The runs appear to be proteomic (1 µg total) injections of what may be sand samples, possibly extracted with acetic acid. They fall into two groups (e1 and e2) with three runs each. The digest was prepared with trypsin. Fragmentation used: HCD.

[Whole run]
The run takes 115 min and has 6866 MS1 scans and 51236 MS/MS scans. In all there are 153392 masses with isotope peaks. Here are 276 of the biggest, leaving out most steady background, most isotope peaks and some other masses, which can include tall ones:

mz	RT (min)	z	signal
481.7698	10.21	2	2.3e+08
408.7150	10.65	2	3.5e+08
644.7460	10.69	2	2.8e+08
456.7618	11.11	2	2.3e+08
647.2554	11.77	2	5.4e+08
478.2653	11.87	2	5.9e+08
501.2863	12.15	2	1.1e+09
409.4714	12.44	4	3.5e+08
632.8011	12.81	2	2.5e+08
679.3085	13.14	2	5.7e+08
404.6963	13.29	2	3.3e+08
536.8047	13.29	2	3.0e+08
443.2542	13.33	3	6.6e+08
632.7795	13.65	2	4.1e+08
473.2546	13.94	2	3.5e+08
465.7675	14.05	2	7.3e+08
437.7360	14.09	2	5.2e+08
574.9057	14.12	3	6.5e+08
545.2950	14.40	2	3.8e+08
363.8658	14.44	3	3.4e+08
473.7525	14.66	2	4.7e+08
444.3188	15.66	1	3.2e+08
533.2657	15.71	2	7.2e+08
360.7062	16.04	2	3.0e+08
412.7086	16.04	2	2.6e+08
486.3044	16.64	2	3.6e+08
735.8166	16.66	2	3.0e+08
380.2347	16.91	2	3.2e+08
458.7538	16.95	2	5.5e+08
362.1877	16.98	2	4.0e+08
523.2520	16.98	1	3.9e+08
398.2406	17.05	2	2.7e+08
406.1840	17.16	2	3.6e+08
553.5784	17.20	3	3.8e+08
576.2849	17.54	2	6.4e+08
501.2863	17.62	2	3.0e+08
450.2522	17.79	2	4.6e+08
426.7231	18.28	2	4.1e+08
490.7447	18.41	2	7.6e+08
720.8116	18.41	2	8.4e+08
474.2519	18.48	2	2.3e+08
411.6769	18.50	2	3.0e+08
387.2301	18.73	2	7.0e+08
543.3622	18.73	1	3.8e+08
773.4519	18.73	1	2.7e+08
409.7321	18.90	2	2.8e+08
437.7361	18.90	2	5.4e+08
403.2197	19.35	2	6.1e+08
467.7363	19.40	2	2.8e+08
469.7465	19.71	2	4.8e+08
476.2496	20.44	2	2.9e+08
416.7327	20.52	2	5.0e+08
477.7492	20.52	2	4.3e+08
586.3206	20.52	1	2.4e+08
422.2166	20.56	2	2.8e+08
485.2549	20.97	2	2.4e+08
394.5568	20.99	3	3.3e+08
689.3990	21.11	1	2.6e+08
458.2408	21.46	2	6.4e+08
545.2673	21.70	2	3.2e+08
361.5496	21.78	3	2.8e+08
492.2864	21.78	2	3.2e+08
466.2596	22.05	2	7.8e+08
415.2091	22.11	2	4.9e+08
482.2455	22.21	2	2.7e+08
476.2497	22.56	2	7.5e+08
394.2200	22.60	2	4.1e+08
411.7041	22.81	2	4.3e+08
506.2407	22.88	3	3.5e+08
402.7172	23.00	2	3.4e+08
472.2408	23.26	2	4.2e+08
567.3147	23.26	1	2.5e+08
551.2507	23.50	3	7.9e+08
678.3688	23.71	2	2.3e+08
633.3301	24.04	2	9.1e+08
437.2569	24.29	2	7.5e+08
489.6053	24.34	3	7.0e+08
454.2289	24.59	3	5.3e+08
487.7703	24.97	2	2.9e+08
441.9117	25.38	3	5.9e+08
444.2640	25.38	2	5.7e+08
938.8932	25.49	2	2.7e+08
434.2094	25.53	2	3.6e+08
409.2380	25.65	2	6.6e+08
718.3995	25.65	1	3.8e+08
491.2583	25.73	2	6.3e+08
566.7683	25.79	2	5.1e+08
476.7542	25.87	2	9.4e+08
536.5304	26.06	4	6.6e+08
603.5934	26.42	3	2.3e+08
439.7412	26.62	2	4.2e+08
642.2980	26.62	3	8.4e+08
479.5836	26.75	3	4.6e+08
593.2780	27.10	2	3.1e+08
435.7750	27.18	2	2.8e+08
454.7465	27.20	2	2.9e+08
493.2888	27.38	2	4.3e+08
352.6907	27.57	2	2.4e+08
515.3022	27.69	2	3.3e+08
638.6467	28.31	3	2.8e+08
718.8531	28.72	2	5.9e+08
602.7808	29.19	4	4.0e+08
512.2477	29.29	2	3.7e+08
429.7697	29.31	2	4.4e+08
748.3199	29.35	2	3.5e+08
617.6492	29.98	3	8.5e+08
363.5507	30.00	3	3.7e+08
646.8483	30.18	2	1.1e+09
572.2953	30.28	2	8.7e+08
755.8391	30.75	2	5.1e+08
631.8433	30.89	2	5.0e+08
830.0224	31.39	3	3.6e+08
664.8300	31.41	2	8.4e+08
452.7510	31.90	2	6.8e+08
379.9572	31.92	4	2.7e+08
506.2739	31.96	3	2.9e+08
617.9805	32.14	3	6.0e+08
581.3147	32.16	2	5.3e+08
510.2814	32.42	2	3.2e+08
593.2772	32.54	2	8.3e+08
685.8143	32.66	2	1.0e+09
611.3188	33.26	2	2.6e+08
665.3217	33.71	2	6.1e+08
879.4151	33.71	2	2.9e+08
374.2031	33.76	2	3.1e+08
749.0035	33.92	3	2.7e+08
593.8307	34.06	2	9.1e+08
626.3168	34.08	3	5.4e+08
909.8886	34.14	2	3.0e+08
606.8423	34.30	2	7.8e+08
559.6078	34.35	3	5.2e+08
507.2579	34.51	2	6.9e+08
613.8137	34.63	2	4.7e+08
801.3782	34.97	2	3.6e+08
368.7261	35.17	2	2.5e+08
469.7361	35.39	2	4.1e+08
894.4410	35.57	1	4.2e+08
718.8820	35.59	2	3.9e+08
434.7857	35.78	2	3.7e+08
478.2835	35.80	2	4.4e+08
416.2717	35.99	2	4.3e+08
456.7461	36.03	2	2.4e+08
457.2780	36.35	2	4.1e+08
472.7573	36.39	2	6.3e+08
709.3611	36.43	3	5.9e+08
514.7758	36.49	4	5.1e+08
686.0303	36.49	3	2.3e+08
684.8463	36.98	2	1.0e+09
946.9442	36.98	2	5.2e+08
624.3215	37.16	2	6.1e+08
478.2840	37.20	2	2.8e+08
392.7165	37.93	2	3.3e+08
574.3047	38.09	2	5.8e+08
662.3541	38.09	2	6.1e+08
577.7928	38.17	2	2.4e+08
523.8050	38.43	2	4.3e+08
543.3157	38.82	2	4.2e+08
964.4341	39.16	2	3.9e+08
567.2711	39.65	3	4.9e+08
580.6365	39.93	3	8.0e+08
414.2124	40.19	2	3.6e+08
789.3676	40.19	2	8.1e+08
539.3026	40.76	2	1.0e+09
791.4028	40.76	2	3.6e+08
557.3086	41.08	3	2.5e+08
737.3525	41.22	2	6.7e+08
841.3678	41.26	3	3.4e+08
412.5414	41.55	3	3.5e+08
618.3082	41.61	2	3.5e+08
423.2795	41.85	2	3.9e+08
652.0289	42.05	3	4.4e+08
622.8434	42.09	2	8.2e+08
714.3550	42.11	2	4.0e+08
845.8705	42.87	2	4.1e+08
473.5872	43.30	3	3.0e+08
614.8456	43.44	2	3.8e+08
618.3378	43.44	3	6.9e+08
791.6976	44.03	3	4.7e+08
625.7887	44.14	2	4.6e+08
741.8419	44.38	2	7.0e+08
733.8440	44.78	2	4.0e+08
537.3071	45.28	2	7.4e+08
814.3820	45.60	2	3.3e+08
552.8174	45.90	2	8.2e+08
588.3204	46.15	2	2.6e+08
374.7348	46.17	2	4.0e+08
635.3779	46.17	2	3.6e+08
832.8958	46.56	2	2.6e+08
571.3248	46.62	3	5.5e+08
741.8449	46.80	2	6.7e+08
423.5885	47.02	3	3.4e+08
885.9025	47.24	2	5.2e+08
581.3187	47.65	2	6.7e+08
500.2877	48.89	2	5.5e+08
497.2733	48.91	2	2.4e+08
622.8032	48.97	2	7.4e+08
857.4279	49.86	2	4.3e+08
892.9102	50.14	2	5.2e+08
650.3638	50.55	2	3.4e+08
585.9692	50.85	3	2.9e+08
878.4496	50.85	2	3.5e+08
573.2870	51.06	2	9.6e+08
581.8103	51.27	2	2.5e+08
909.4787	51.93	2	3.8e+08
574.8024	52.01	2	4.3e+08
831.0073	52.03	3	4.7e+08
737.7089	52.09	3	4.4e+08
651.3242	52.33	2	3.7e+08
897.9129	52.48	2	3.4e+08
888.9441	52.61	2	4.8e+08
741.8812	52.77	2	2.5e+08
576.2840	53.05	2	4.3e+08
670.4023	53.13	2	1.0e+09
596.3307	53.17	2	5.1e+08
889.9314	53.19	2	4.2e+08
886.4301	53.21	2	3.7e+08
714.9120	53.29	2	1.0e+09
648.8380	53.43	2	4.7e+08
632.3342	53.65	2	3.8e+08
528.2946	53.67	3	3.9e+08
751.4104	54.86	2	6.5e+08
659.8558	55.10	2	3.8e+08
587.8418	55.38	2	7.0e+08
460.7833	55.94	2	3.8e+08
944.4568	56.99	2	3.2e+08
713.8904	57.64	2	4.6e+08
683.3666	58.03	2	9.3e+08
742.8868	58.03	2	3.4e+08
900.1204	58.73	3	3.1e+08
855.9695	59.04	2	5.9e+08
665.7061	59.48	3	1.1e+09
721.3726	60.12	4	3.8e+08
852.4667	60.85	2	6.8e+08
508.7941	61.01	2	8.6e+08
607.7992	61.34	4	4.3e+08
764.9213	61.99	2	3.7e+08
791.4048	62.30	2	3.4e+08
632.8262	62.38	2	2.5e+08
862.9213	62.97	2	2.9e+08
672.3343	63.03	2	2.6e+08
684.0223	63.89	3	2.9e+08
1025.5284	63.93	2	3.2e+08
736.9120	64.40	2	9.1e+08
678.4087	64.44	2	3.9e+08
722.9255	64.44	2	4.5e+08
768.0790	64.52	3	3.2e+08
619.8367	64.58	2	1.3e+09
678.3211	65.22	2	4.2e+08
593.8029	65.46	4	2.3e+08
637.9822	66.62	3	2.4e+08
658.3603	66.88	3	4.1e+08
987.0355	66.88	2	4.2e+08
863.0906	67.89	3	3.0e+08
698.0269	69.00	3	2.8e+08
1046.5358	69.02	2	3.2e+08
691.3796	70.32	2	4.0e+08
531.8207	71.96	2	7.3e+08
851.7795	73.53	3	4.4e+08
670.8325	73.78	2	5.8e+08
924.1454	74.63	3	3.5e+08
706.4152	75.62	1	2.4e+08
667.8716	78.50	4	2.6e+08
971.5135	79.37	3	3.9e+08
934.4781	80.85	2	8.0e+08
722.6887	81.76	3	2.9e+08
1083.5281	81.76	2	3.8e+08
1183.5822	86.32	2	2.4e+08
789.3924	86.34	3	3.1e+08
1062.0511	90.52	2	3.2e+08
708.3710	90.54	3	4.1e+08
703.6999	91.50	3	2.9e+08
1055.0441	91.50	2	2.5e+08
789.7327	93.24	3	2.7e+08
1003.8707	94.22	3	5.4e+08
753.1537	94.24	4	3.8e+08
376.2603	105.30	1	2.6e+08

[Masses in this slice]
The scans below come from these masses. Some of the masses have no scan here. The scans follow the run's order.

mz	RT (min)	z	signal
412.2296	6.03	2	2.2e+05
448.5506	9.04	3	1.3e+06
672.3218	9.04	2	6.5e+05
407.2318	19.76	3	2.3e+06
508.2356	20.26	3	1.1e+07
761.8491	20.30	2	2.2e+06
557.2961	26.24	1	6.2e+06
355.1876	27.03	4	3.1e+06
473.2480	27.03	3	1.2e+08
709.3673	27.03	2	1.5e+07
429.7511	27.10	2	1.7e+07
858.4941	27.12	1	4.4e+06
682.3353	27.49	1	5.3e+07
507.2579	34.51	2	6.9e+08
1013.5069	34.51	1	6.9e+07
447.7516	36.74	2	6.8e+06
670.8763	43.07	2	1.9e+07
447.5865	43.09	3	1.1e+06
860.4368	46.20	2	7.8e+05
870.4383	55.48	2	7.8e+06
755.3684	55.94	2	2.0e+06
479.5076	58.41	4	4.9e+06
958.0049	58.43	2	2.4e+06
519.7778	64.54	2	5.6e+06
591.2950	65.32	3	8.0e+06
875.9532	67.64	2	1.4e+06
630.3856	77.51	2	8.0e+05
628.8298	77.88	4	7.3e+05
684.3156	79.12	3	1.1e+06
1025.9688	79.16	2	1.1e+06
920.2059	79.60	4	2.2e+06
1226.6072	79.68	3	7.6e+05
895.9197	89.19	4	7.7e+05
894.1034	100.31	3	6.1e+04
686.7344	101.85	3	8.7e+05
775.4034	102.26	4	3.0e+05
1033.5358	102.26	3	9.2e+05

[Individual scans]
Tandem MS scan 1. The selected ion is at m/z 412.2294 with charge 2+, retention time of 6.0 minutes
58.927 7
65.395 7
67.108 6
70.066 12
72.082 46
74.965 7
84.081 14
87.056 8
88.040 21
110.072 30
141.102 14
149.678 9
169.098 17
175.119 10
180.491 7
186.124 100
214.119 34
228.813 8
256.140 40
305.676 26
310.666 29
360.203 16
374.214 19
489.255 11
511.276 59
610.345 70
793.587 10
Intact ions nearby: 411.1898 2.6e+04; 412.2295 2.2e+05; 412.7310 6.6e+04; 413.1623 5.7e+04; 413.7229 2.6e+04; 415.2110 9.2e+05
Marked peaks:
175.12,y(1)
374.21,y(3)
511.28,y(4)
256.14,y(4)++
610.35,y(5)
305.68,y(5)++
214.12,b(2)
87.06,a(1)
186.12,a(2)
72.08,immonium V
110.07,immonium H
Best match: NVVHQAR
Probability: 0.95
Could also be: n/a

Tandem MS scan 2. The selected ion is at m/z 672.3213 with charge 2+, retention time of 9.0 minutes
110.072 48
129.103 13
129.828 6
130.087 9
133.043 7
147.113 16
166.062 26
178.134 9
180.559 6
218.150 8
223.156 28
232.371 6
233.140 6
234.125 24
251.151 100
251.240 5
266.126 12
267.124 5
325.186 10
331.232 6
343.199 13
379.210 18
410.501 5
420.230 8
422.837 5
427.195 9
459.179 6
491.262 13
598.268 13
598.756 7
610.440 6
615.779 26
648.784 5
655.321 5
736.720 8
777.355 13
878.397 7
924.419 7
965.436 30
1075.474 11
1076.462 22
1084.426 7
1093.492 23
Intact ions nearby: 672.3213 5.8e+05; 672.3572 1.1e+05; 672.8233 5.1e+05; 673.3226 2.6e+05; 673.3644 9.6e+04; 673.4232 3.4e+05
Marked peaks:
147.11,y(1)
420.23,y(3)
491.26,y(4)
777.36,y(7)
878.40,y(8)
965.44,y(9)
1093.49,y(10)
615.78,y(11)++
251.15,b(2)
379.21,b(3)
427.20,b(8)++
924.42,b(9)
129.10,y(1)-H2O
130.09,y(1)-NH3
1075.47,y(10)-H2O
1076.46,y(10)-NH3
233.14,b(2)-H2O
223.16,a(2)
266.13,int. HQ
110.07,immonium H
133.04,immonium C(cam)
Best match: LHQSTGNDAC[Carbamidomethyl]IK
Probability: 0.99
Could also be: n/a

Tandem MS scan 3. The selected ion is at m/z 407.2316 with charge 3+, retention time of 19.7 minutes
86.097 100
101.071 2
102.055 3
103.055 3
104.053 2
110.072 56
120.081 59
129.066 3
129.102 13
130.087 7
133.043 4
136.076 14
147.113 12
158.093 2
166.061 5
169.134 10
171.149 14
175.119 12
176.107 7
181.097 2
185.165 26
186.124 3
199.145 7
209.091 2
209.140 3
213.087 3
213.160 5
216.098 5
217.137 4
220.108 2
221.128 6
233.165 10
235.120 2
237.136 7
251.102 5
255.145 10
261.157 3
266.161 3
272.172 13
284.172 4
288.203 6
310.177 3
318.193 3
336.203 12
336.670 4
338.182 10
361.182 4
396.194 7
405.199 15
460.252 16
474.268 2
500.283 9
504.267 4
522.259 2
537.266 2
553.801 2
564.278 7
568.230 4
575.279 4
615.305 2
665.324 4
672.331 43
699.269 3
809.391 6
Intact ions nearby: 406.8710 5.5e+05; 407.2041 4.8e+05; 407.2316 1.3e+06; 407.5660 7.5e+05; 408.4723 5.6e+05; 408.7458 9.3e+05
Marked peaks:
175.12,y(1)
272.17,y(2)
460.25,y(4)
575.28,y(5)
672.33,y(6)
336.67,y(6)++
809.39,y(7)
405.20,y(7)++
504.27,y(9)++
553.80,y(10)++
213.16,b(2)
158.09,y(1)-NH3
255.15,y(2)-NH3
396.19,y(7)-H2O++
185.17,a(2)
171.15,int. VV-CO
199.15,int. VV
209.14,int. VH-CO
213.09,int. PD
235.12,int. HP
237.14,int. VH
336.20,int. VVH
86.10,immonium L/I
110.07,immonium H
Best match: LVVVHPDTSPR
Probability: 0.99
Could also be: n/a

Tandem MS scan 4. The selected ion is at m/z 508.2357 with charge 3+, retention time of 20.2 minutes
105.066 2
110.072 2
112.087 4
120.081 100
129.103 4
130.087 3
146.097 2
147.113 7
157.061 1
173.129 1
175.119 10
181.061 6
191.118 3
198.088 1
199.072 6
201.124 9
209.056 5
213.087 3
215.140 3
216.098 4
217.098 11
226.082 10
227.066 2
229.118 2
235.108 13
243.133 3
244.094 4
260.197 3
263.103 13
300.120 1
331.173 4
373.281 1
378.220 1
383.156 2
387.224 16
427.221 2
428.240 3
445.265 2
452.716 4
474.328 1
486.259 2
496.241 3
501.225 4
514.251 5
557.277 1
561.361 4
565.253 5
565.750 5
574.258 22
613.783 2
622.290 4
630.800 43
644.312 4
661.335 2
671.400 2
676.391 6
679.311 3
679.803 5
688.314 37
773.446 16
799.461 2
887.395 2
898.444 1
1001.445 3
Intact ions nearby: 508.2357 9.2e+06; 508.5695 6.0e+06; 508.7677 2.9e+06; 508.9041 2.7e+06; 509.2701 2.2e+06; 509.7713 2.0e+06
Marked peaks:
175.12,y(1)
445.27,y(3)
661.34,y(5)
331.17,y(5)++
452.72,y(7)++
574.26,y(9)++
630.80,y(10)++
688.31,y(11)++
263.10,b(2)
428.24,y(3)-NH3
557.28,y(4)-NH3
644.31,y(5)-NH3
887.40,y(7)-NH3
1001.45,y(8)-NH3
501.23,y(8)-NH3++
565.25,y(9)-H2O++
565.75,y(9)-NH3++
622.29,y(10)-NH3++
679.31,y(11)-H2O++
679.80,y(11)-NH3++
235.11,a(2)
201.12,int. DL-CO
215.14,int. LE-CO
216.10,int. EN-CO
226.08,int. EN-H2O
229.12,int. DL
243.13,int. LE
244.09,int. EN
112.09,immonium R-NH3
120.08,immonium F
Best match: FDLENNESENRR
Probability: 0.99
Could also be: n/a

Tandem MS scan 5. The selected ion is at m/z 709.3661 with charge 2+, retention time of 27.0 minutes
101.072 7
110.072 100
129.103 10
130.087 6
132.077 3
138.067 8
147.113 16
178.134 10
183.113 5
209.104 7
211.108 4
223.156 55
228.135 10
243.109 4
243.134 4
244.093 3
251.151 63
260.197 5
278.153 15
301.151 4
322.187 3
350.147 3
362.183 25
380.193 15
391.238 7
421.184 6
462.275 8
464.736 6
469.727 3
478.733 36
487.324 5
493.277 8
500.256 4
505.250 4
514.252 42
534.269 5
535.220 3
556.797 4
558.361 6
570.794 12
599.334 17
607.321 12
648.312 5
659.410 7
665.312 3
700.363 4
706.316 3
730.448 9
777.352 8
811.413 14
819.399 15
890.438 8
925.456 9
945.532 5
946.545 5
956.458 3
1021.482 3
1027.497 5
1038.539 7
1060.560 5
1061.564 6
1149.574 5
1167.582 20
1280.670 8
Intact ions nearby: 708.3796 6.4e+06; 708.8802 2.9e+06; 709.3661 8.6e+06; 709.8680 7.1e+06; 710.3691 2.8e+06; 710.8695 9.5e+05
Marked peaks:
147.11,y(1)
278.15,y(2)
391.24,y(3)
462.28,y(4)
599.33,y(5)
811.41,y(7)
925.46,y(8)
1038.54,y(9)
1167.58,y(10)
1280.67,y(11)
251.15,b(2)
380.19,b(3)
493.28,b(4)
607.32,b(5)
819.40,b(7)
956.46,b(8)
478.73,b(8)++
1027.50,b(9)
514.25,b(9)++
570.79,b(10)++
129.10,y(1)-H2O
130.09,y(1)-NH3
1149.57,y(10)-H2O
362.18,b(3)-H2O
469.73,b(8)-H2O++
505.25,b(9)-H2O++
223.16,a(2)
700.36,precursor-H2O++
209.10,int. HA
243.13,int. LE
322.19,int. HAI
350.15,int. PDH
421.18,int. PDHA
534.27,int. PDHAI
665.31,int. PDHAIM
110.07,immonium H
Best match: HLEINPDHAIMK
Probability: 0.99
Could also be: n/a
Probable second peptide in the scan: LNQDSQATAGGILK, 2+, precursor 708.38. Ions: b(2) 228.14, y(2) 260.20, y(5) 487.32, y(6) 558.36, y(7) 659.41, y(8) 730.45, y(10) 945.53, y(11) 1060.56

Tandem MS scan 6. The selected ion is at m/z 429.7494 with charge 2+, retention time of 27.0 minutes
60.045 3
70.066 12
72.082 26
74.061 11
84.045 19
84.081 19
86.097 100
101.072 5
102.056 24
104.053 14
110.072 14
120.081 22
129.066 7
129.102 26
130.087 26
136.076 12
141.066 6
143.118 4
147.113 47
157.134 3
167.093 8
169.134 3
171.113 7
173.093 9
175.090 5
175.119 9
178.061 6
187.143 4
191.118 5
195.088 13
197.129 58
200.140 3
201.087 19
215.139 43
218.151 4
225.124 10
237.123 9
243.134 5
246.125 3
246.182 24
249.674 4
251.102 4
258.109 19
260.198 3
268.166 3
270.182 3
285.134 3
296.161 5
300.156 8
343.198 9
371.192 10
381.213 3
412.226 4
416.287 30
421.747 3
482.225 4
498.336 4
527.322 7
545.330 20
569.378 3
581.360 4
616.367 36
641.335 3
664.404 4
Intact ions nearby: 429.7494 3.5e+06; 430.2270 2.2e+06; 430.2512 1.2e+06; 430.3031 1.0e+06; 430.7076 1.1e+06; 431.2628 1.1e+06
Marked peaks:
147.11,y(1)
246.18,y(2)
416.29,y(4)
545.33,y(5)
616.37,y(6)
243.13,b(2)
129.10,y(1)-H2O
130.09,y(1)-NH3
527.32,y(5)-H2O
225.12,b(2)-H2O
296.16,b(3)-H2O
482.23,b(5)-H2O
102.06,a(1)
215.14,a(2)
143.12,int. GL-CO
171.11,int. GL
173.09,int. AE-CO
201.09,int. AE
258.11,int. AEG
270.18,int. GLV
300.16,int. EGL
371.19,int. LAEG
72.08,immonium V
84.05,immonium E-H2O
84.08,immonium K-NH3
86.10,immonium L/I
Best match: ELAEGLVK
Probability: 0.90
Could also be: n/a

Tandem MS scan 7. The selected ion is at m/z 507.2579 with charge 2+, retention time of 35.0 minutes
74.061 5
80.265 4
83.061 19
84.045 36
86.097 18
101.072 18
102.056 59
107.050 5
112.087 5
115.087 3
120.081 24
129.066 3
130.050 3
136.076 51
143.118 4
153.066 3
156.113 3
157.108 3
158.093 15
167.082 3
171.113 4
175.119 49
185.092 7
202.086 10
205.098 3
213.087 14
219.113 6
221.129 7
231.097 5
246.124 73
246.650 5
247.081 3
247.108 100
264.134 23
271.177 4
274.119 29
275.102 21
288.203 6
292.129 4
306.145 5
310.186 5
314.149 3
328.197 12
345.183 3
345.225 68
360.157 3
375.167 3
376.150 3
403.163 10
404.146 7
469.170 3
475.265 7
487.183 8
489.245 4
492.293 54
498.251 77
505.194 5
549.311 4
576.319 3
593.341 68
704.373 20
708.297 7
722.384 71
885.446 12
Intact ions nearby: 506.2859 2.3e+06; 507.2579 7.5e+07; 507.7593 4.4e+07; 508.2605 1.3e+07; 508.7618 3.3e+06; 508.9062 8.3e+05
Marked peaks:
175.12,y(1)
288.20,y(2)
345.23,y(3)
492.29,y(4)
246.65,y(4)++
593.34,y(5)
722.38,y(6)
885.45,y(7)
292.13,b(2)
157.11,y(1)-H2O
158.09,y(1)-NH3
271.18,y(2)-NH3
328.20,y(3)-NH3
475.27,y(4)-NH3
576.32,y(5)-NH3
704.37,y(6)-H2O
274.12,b(2)-H2O
275.10,b(2)-NH3
403.16,b(3)-H2O
404.15,b(3)-NH3
505.19,b(4)-NH3
708.30,b(6)-H2O
101.07,a(1)
264.13,a(2)
498.25,precursor-H2O++
143.12,int. GL-CO
171.11,int. GL
205.10,int. FG
213.09,int. ET-H2O
231.10,int. ET
306.15,int. TFG
74.06,immonium T
84.05,immonium E-H2O
86.10,immonium L/I
102.06,immonium E
112.09,immonium R-NH3
120.08,immonium F
136.08,immonium Y
Best match: QYETFGLR
Probability: 0.99
Could also be: n/a

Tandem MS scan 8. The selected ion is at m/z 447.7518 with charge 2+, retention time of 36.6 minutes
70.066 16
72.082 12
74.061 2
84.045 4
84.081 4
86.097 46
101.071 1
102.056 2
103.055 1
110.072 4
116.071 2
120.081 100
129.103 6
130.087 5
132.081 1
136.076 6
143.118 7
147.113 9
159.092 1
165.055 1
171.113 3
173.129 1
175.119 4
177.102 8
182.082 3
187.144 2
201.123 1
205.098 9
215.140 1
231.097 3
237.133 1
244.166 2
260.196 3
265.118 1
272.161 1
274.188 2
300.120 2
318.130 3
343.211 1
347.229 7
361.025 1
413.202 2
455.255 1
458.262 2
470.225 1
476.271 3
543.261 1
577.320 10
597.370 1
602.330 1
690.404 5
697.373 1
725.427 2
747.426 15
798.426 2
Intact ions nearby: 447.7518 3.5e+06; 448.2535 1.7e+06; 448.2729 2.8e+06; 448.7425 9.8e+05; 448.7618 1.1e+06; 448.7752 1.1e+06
Marked peaks:
147.11,y(1)
260.20,y(2)
347.23,y(3)
476.27,y(4)
577.32,y(5)
690.40,y(6)
747.43,y(7)
205.10,b(2)
129.10,y(1)-H2O
130.09,y(1)-NH3
458.26,y(4)-H2O
177.10,a(2)
143.12,int. GL-CO
171.11,int. GL
173.13,int. SL-CO
187.14,int. LT-CO
201.12,int. SL
215.14,int. LT
231.10,int. TE
272.16,int. GLT
300.12,int. TES-H2O
318.13,int. TES
74.06,immonium T
84.05,immonium E-H2O
84.08,immonium K-NH3
86.10,immonium L/I
102.06,immonium E
120.08,immonium F
Best match: FGLTESLK
Probability: 0.99
Could also be: n/a

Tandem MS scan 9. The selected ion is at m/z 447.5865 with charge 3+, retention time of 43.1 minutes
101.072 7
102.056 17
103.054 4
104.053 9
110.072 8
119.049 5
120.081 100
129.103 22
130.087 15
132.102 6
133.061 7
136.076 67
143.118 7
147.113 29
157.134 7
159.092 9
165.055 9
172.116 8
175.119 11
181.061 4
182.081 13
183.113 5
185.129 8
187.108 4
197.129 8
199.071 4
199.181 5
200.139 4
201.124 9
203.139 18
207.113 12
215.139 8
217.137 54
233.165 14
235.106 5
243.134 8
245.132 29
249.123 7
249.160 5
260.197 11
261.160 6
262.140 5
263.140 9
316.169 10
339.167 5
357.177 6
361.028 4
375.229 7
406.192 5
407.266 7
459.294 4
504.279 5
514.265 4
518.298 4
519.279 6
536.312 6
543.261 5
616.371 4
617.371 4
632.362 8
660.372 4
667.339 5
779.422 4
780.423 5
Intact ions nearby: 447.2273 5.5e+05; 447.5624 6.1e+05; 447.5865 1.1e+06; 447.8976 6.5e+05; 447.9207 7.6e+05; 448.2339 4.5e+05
Marked peaks:
147.11,y(1)
459.29,y(4)
243.13,b(2)
357.18,b(3)
129.10,y(1)-H2O
130.09,y(1)-NH3
339.17,b(3)-H2O
102.06,a(1)
215.14,a(2)
Best match: ELNIEPSVVNVK
Probability: 0.90
Could also be: n/a

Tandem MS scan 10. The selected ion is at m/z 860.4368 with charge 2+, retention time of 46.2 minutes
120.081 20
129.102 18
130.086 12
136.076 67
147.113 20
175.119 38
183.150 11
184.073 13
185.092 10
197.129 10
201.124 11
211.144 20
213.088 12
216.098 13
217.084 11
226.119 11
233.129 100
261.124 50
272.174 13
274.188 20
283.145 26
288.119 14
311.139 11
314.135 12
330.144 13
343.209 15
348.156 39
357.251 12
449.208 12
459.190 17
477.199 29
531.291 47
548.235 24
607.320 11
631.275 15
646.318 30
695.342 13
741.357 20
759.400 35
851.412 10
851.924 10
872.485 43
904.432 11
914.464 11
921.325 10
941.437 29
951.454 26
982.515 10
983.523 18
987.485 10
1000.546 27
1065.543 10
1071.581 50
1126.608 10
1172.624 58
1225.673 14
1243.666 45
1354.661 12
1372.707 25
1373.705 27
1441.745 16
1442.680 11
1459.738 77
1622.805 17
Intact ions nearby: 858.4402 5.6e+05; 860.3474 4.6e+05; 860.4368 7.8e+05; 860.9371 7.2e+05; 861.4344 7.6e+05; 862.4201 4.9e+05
Marked peaks:
175.12,y(1)
274.19,y(2)
531.29,y(4)
646.32,y(5)
759.40,y(6)
872.49,y(7)
1000.55,y(8)
1071.58,y(9)
1172.62,y(10)
1243.67,y(11)
1372.71,y(12)
1459.74,y(13)
1622.81,y(14)
261.12,b(2)
348.16,b(3)
477.20,b(4)
548.24,b(5)
983.52,y(8)-NH3
330.14,b(3)-H2O
459.19,b(4)-H2O
631.28,b(6)-H2O
233.13,a(2)
851.92,precursor-NH3++
217.08,int. SE
288.12,int. SEA
136.08,immonium Y
1373.71,y(12) M+1
Best match: PYSEATAQLIDQEVR
Probability: 0.99
Could also be: n/a

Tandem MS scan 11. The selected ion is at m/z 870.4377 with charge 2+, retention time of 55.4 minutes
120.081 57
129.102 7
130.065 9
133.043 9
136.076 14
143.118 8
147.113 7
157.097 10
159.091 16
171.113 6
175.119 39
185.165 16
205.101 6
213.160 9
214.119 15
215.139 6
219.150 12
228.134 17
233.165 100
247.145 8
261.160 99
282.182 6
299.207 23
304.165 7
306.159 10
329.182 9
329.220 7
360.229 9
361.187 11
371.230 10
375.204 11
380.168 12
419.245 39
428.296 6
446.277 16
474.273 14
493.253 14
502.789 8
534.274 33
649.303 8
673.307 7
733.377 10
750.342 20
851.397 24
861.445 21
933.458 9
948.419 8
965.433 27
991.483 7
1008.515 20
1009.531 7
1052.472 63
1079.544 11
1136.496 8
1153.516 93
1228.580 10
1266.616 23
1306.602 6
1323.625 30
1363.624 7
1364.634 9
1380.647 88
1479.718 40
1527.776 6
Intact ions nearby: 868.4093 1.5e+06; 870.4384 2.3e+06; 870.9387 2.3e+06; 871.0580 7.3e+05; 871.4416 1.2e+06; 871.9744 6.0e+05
Marked peaks:
175.12,y(1)
306.16,y(2)
419.25,y(3)
534.27,y(4)
649.30,y(5)
750.34,y(6)
851.40,y(7)
965.43,y(8)
1052.47,y(9)
1153.52,y(10)
1266.62,y(11)
1323.63,y(12)
1380.65,y(13)
1479.72,y(14)
261.16,b(2)
360.23,b(3)
474.27,b(5)
948.42,y(8)-NH3
1136.50,y(10)-NH3
1306.60,y(12)-NH3
1363.62,y(13)-NH3
233.17,a(2)
446.28,a(5)
129.10,int. VG-CO
143.12,int. GL-CO
157.10,int. VG
171.11,int. GL
214.12,int. VGG
215.14,int. LT
219.15,int. FV-CO
228.13,int. GGL
247.15,int. FV
304.17,int. FVG
329.18,int. GGLT
120.08,immonium F
1364.63,y(13)-NH3 M+1
Best match: IFVGGLTSNTTDDLMR
Probability: 0.99
Could also be: n/a
Probable second peptide in the scan: NQHIPQYC[Carbamidomethyl]GSC[Carbamidomethyl]WAFGATSALADR, 3+, precursor 870.73. Ions: y(3) 361.19, b(3) 380.17, b(4) 493.25, y(9) 861.45, y(10) 1008.52

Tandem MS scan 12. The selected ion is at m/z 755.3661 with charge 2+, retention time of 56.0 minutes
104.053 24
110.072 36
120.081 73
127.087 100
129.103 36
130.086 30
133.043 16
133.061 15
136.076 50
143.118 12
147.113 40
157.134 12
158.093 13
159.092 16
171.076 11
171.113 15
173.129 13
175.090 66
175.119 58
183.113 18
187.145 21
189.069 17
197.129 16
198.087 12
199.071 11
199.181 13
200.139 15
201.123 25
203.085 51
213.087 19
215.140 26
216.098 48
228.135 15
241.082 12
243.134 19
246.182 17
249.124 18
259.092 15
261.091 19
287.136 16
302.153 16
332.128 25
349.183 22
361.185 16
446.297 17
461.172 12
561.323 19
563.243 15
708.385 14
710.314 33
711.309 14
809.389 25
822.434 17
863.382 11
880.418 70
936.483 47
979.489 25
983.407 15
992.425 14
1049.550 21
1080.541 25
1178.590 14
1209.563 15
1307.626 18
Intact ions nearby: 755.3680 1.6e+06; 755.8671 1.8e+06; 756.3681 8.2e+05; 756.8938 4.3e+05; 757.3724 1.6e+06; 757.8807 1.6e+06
Marked peaks:
147.11,y(1)
246.18,y(2)
446.30,y(4)
561.32,y(5)
708.39,y(6)
822.43,y(7)
936.48,y(8)
1049.55,y(9)
1178.59,y(10)
1307.63,y(11)
203.09,b(2)
332.13,b(3)
461.17,b(4)
129.10,y(1)-H2O
130.09,y(1)-NH3
175.09,a(2)
104.05,immonium M
120.08,immonium F
Best match: AMEELNNFDSLVK
Probability: 0.99
Could also be: n/a

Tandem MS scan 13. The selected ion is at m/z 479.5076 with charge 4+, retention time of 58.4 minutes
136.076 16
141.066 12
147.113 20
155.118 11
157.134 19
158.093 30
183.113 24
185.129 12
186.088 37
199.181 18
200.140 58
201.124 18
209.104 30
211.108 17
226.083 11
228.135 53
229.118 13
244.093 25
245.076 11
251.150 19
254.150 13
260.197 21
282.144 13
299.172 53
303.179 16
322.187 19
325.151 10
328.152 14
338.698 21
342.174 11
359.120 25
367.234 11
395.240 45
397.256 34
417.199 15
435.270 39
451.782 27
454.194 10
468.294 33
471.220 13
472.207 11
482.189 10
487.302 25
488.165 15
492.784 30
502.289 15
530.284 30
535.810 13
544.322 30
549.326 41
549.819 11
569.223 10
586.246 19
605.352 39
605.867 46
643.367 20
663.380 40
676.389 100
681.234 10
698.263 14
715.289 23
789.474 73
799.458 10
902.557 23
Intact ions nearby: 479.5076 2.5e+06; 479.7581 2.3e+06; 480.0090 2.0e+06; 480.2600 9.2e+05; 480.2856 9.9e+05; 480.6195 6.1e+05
Marked peaks:
147.11,y(1)
260.20,y(2)
397.26,y(3)
468.29,y(4)
605.35,y(5)
303.18,y(5)++
676.39,y(6)
338.70,y(6)++
789.47,y(7)
395.24,y(7)++
902.56,y(8)
451.78,y(8)++
487.30,y(9)++
544.32,y(10)++
228.14,b(2)
342.17,b(3)
471.22,b(4)
586.25,b(5)
715.29,b(6)
535.81,y(10)-NH3++
211.11,b(2)-NH3
325.15,b(3)-NH3
454.19,b(4)-NH3
569.22,b(5)-NH3
698.26,b(6)-NH3
200.14,a(2)
157.13,int. AL-CO
158.09,int. NA-CO
185.13,int. AL
186.09,int. NA
209.10,int. AH
226.08,int. NE-H2O
244.09,int. NE
245.08,int. ED
251.15,int. HL
299.17,int. LNA
322.19,int. IAH
359.12,int. NED
417.20,int. AHAH
435.27,int. LIAH
472.21,int. LNED
488.17,int. NEDE
Best match: NLNEDELNALIAHAHLK
Probability: 0.99
Could also be: n/a

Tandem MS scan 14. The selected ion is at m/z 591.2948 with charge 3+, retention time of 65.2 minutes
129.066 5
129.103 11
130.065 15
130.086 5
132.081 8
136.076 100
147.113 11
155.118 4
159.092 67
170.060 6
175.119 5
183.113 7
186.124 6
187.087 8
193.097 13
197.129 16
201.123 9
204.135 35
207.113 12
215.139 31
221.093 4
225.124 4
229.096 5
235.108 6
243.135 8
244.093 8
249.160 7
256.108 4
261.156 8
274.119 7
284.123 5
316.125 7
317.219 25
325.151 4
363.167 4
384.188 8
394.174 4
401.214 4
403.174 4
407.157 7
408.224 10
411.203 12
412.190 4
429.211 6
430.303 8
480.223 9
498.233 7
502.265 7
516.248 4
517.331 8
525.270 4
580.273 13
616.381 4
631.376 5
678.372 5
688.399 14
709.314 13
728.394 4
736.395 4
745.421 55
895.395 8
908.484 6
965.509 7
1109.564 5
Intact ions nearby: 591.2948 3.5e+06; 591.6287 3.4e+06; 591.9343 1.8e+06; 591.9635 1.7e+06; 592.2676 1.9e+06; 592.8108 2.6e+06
Marked peaks:
147.11,y(1)
204.14,y(2)
317.22,y(3)
430.30,y(4)
517.33,y(5)
631.38,y(6)
688.40,y(7)
745.42,y(8)
908.48,y(9)
965.51,y(10)
1109.56,y(12)
243.14,b(2)
429.21,b(3)
516.25,b(4)
129.10,y(1)-H2O
130.09,y(1)-NH3
186.12,y(2)-H2O
728.39,y(8)-NH3
225.12,b(2)-H2O
411.20,b(3)-H2O
498.23,b(4)-H2O
215.14,a(2)
401.21,a(3)
183.11,int. SL-H2O
193.10,int. GY-CO
201.12,int. SL
207.11,int. SF-CO
221.09,int. GY
229.10,int. GGN
235.11,int. SF
256.11,int. WS-H2O
274.12,int. WS
316.13,int. GGNS
136.08,immonium Y
159.09,immonium W
Best match: EIWSFGSGYGGNSLLGK
Probability: 0.50
Could also be: EIWSFGSGYGGNSILGK (0.50)
The I/L forms fit the peaks equally well.

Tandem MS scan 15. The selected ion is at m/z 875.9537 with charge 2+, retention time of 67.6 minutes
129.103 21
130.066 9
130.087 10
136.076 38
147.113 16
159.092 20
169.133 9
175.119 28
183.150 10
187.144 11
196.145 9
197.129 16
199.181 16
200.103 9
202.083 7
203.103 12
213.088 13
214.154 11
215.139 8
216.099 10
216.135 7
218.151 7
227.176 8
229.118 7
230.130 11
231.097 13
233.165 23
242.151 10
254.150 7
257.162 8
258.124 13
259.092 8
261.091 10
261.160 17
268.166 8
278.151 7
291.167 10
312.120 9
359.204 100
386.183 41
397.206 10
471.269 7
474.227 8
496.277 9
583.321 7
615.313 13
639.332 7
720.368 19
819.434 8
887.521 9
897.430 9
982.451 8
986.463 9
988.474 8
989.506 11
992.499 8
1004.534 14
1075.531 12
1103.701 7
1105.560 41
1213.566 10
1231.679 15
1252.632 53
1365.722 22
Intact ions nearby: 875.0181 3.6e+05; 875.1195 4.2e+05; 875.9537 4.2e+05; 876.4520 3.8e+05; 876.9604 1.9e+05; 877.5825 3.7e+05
Marked peaks:
175.12,y(1)
359.20,y(3)
474.23,y(4)
720.37,y(6)
819.43,y(7)
1105.56,y(10)
1252.63,y(11)
1365.72,y(12)
258.12,b(2)
386.18,b(3)
230.13,a(2)
200.10,int. AQ
213.09,int. DP
214.15,int. QI-CO
233.17,int. IF-CO
242.15,int. QI
261.16,int. IF
159.09,immonium W
Best match: WAQIFTQGVVFDPSR
Probability: 0.99
Could also be: n/a

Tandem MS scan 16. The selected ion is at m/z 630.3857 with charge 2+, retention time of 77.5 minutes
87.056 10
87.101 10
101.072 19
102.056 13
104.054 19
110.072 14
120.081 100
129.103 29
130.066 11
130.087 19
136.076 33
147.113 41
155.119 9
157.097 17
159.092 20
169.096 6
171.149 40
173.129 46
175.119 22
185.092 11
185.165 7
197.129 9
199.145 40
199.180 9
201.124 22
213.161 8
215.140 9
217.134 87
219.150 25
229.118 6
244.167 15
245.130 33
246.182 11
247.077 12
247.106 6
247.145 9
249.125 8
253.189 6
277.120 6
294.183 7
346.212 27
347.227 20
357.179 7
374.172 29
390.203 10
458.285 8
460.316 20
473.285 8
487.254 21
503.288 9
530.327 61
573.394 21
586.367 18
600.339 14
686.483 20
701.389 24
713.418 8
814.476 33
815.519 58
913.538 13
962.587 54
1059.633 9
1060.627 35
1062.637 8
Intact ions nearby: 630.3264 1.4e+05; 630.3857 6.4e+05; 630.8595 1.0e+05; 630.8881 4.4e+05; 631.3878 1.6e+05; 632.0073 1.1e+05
Marked peaks:
147.11,y(1)
246.18,y(2)
347.23,y(3)
460.32,y(4)
573.39,y(5)
686.48,y(6)
815.52,y(7)
962.59,y(8)
1059.63,y(9)
530.33,y(9)++
201.12,b(2)
913.54,b(8)
129.10,y(1)-H2O
130.09,y(1)-NH3
473.29,y(8)-NH3++
173.13,a(2)
374.17,int. PFE
390.20,int. FEL
487.25,int. PFEL
503.29,int. FELL
600.34,int. PFELL
102.06,immonium E
120.08,immonium F
Best match: LSPFELLITVK
Probability: 0.99
Could also be: n/a

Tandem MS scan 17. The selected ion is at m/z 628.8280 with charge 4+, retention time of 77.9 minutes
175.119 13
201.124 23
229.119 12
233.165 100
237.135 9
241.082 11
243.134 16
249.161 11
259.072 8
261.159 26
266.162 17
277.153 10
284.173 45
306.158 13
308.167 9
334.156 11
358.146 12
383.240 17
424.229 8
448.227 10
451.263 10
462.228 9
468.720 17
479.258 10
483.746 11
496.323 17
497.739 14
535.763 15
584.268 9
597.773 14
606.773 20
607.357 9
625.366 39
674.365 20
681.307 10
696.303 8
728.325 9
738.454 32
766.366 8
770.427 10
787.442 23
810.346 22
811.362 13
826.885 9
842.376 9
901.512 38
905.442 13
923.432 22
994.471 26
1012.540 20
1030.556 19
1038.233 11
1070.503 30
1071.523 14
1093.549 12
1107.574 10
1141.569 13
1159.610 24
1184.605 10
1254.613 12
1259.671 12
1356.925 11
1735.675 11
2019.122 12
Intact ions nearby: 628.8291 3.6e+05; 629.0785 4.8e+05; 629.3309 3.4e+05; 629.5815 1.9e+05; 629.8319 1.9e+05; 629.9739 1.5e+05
Marked peaks:
284.17,y(2)
383.24,y(3)
496.32,y(4)
625.37,y(5)
738.45,y(6)
901.51,y(7)
451.26,y(7)++
1030.56,y(8)
1159.61,y(9)
261.16,b(2)
1070.50,b(9)
535.76,b(9)++
1254.61,b(11)
266.16,y(2)-H2O
607.36,y(5)-H2O
1012.54,y(8)-H2O
1141.57,y(9)-H2O
233.17,a(2)
201.12,int. EV-CO
229.12,int. EV
237.14,int. VH
243.13,int. IE
249.16,int. YI-CO
277.15,int. YI
479.26,int. ELVH
Best match: FIEVSHWGNIAVEEYIELVHK
Probability: 0.99
Could also be: n/a

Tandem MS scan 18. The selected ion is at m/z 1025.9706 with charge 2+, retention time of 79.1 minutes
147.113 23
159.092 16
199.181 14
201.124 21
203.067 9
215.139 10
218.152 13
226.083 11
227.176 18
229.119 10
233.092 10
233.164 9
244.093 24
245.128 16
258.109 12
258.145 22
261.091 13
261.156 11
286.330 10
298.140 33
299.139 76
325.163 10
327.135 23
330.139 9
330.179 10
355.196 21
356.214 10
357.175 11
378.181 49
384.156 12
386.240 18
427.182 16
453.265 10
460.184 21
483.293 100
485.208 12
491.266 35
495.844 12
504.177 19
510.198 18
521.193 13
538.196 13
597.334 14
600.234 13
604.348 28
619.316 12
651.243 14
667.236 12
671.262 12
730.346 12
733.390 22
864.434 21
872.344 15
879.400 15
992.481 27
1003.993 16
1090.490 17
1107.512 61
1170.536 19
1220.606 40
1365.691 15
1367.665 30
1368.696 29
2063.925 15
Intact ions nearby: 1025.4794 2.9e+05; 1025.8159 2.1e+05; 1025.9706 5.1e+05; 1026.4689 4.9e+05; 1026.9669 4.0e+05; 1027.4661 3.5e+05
Marked peaks:
147.11,y(1)
378.18,y(3)
491.27,y(4)
604.35,y(5)
733.39,y(6)
864.43,y(7)
992.48,y(8)
1107.51,y(9)
1220.61,y(10)
1367.67,y(11)
327.14,b(2)
384.16,b(3)
258.15,y(2)-NH3
1090.49,y(9)-NH3
538.20,b(5)-NH3
667.24,b(6)-NH3
299.14,a(2)
357.18,int. IDQ
504.18,int. DQME
Best match: YYGGNEFIDQMELLCQK
Probability: 0.99
Could also be: n/a

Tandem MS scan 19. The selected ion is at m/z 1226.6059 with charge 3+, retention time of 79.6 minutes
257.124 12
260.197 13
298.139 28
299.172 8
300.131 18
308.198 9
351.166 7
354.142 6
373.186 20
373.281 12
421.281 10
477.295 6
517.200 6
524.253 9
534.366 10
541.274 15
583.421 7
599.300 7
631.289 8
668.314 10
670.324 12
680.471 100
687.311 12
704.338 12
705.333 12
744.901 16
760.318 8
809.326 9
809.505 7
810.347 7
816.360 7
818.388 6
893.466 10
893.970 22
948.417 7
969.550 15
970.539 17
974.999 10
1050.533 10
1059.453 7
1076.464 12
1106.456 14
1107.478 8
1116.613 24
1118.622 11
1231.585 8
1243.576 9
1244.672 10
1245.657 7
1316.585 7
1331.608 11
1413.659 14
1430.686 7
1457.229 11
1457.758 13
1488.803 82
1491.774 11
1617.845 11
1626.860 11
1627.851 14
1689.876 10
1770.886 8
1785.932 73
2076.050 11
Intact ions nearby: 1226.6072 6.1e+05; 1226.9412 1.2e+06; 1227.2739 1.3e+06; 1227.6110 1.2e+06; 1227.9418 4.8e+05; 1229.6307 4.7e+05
Marked peaks:
260.20,y(2)
373.28,y(3)
583.42,y(5)
680.47,y(6)
969.55,y(8)
1116.61,y(9)
1244.67,y(10)
1488.80,y(12)
744.90,y(12)++
1617.85,y(13)
1785.93,y(15)
893.47,y(15)++
975.00,y(16)++
299.17,b(3)
541.27,b(5)
704.34,b(6)
1076.46,b(9)
1430.69,b(13)
524.25,b(5)-NH3
687.31,b(6)-NH3
1413.66,b(13)-NH3
257.12,int. QQ
298.14,int. PAE
300.13,int. GNQ
308.20,int. PPL
373.19,int. PFQ
421.28,int. PPLI
534.37,int. PPLIL
670.32,int. PAEPFQ
809.33,int. PFQFC[Carbamidomethyl]E
Best match: GLQQNYQDEIAAVGNQYPAEPFQFC[Carbamidomethyl]EPPLILK
Probability: 0.99
Could also be: n/a

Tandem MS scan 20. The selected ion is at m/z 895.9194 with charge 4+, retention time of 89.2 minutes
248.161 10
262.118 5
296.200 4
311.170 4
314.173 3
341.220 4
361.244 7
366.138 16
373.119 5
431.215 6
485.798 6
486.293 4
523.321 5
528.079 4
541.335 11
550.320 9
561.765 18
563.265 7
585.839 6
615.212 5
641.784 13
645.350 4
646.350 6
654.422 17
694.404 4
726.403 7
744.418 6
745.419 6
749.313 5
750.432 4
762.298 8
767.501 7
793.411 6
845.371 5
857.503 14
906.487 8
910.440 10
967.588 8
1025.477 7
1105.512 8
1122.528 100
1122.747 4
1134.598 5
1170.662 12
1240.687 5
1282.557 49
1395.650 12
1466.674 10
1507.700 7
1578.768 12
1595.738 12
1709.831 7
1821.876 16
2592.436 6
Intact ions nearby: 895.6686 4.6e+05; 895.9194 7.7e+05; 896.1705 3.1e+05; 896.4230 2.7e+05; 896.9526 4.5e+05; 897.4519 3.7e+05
Marked peaks:
1595.74,y(14)
1122.53,b(9)
561.77,b(9)++
1282.56,b(10)
641.78,b(10)++
1105.51,b(9)-NH3
615.21,int. PDC[Carbamidomethyl]NQ
Best match: FILRGYC[Carbamidomethyl]PDC[Carbamidomethyl]NQVFVDETSTQNHKQNSGHK via the M+1 peak
Probability: 0.55
Could also be: n/a

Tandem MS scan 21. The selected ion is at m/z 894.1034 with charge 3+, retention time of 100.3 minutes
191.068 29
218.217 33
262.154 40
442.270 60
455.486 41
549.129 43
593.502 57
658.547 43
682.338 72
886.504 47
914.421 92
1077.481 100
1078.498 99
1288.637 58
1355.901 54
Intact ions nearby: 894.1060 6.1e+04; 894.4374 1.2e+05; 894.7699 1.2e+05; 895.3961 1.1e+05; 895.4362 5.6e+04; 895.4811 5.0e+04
Marked peaks:
262.15,y(2)
682.34,y(5)
914.42,y(7)
1077.48,y(8)
442.27,b(5)
1288.64,b(13)
Best match: AGSILIGTSPEFDMALYTMC[Carbamidomethyl]FLSR
Probability: 0.90
Could also be: n/a

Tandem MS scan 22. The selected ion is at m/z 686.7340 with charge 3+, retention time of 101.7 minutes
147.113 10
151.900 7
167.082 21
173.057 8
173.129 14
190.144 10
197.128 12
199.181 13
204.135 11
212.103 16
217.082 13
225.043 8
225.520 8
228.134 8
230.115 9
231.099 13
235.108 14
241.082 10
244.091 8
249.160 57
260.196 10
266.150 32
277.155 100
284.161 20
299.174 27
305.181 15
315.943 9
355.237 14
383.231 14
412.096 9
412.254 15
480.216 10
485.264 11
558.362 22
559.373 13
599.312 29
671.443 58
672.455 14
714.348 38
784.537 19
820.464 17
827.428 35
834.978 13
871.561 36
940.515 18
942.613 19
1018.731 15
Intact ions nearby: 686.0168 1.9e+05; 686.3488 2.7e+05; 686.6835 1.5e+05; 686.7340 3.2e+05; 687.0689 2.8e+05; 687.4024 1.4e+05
Marked peaks:
147.11,y(1)
260.20,y(2)
558.36,y(5)
671.44,y(6)
784.54,y(7)
871.56,y(8)
942.61,y(9)
834.98,y(17)++
277.16,b(2)
249.16,a(2)
212.10,int. AAS-H2O
230.12,int. AAS
244.09,int. DGA
266.15,int. PSV-H2O
284.16,int. PSV
299.17,int. INA
383.23,int. PSVV
412.25,int. LINA
Best match: IYIPSVVTDGAASLINAIIK
Probability: 0.90
Could also be: n/a

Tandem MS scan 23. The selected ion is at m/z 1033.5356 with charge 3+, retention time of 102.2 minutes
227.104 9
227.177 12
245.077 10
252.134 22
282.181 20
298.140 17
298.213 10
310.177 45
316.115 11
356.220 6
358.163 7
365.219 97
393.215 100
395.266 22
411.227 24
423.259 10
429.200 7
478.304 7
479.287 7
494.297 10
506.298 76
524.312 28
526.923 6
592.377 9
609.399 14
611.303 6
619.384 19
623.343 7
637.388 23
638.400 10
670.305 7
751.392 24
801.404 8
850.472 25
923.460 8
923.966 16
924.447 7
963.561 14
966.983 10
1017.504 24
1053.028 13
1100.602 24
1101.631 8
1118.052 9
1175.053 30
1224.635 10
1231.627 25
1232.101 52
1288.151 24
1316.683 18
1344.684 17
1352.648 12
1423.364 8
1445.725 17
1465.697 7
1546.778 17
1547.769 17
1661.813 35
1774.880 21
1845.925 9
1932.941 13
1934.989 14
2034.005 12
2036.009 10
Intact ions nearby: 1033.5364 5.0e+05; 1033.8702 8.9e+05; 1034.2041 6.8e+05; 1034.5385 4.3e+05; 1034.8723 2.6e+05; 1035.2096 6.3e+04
Marked peaks:
310.18,y(2)
423.26,y(3)
494.30,y(4)
623.34,y(5)
751.39,y(6)
850.47,y(7)
963.56,y(8)
1100.60,y(9)
1316.68,y(11)
1445.73,y(12)
1546.78,y(13)
1661.81,y(14)
1774.88,y(15)
1845.93,y(16)
923.46,y(16)++
1932.94,y(17)
966.98,y(17)++
2034.01,y(18)
1017.50,y(18)++
1053.03,y(19)++
1175.05,y(21)++
1288.15,y(23)++
1344.68,y(24)++
227.10,b(2)
298.14,b(3)
411.23,b(4)
524.31,b(5)
637.39,b(6)
393.22,b(4)-H2O
506.30,b(5)-H2O
619.38,b(6)-H2O
609.40,a(6)
227.18,int. IL
245.08,int. DE
282.18,int. PAI
298.21,int. AIL
316.12,int. DEA
358.16,int. LDE
395.27,int. PAIL
429.20,int. LDEA
923.97,y(16)++ M+1
1547.77,y(13) M+1
Best match: EPAILLLDEATSALDTESEHLVQEAIYK
Probability: 0.99
Could also be: n/a

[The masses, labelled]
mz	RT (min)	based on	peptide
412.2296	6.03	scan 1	NVVHQAR
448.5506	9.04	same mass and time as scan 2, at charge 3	LHQSTGNDAC[Carbamidomethyl]IK
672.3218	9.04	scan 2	LHQSTGNDAC[Carbamidomethyl]IK
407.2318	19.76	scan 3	LVVVHPDTSPR
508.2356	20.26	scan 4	FDLENNESENRR
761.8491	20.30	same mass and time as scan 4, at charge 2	FDLENNESENRR
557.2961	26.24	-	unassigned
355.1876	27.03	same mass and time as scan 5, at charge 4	HLEINPDHAIMK
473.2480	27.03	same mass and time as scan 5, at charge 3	HLEINPDHAIMK
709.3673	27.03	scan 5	HLEINPDHAIMK
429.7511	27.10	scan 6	ELAEGLVK
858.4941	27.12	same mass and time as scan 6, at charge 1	ELAEGLVK
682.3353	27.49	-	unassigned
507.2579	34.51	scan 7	QYETFGLR
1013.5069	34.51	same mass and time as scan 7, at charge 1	QYETFGLR
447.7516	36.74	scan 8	FGLTESLK
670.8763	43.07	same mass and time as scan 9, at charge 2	ELNIEPSVVNVK
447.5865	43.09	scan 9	ELNIEPSVVNVK
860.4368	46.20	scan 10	PYSEATAQLIDQEVR
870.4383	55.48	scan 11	IFVGGLTSNTTDDLMR
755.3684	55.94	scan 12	AMEELNNFDSLVK
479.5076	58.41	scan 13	NLNEDELNALIAHAHLK
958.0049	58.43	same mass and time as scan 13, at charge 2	NLNEDELNALIAHAHLK
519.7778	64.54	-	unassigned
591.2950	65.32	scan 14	EIWSFGSGYGGNSLLGK (I or L uncertain)
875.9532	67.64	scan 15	WAQIFTQGVVFDPSR
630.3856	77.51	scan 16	LSPFELLITVK
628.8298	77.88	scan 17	FIEVSHWGNIAVEEYIELVHK
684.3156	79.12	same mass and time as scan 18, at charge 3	YYGGNEFIDQMELLCQK
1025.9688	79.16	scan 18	YYGGNEFIDQMELLCQK
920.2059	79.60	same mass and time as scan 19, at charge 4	GLQQNYQDEIAAVGNQYPAEPFQFC[Carbamidomethyl]EPPLILK
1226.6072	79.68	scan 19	GLQQNYQDEIAAVGNQYPAEPFQFC[Carbamidomethyl]EPPLILK
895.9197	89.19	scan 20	FILRGYC[Carbamidomethyl]PDC[Carbamidomethyl]NQVFVDETSTQNHKQNSGHK via the M+1 peak (uncertain)
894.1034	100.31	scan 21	AGSILIGTSPEFDMALYTMC[Carbamidomethyl]FLSR
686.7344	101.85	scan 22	IYIPSVVTDGAASLINAIIK
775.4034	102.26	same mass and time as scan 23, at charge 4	EPAILLLDEATSALDTESEHLVQEAIYK
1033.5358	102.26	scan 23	EPAILLLDEATSALDTESEHLVQEAIYK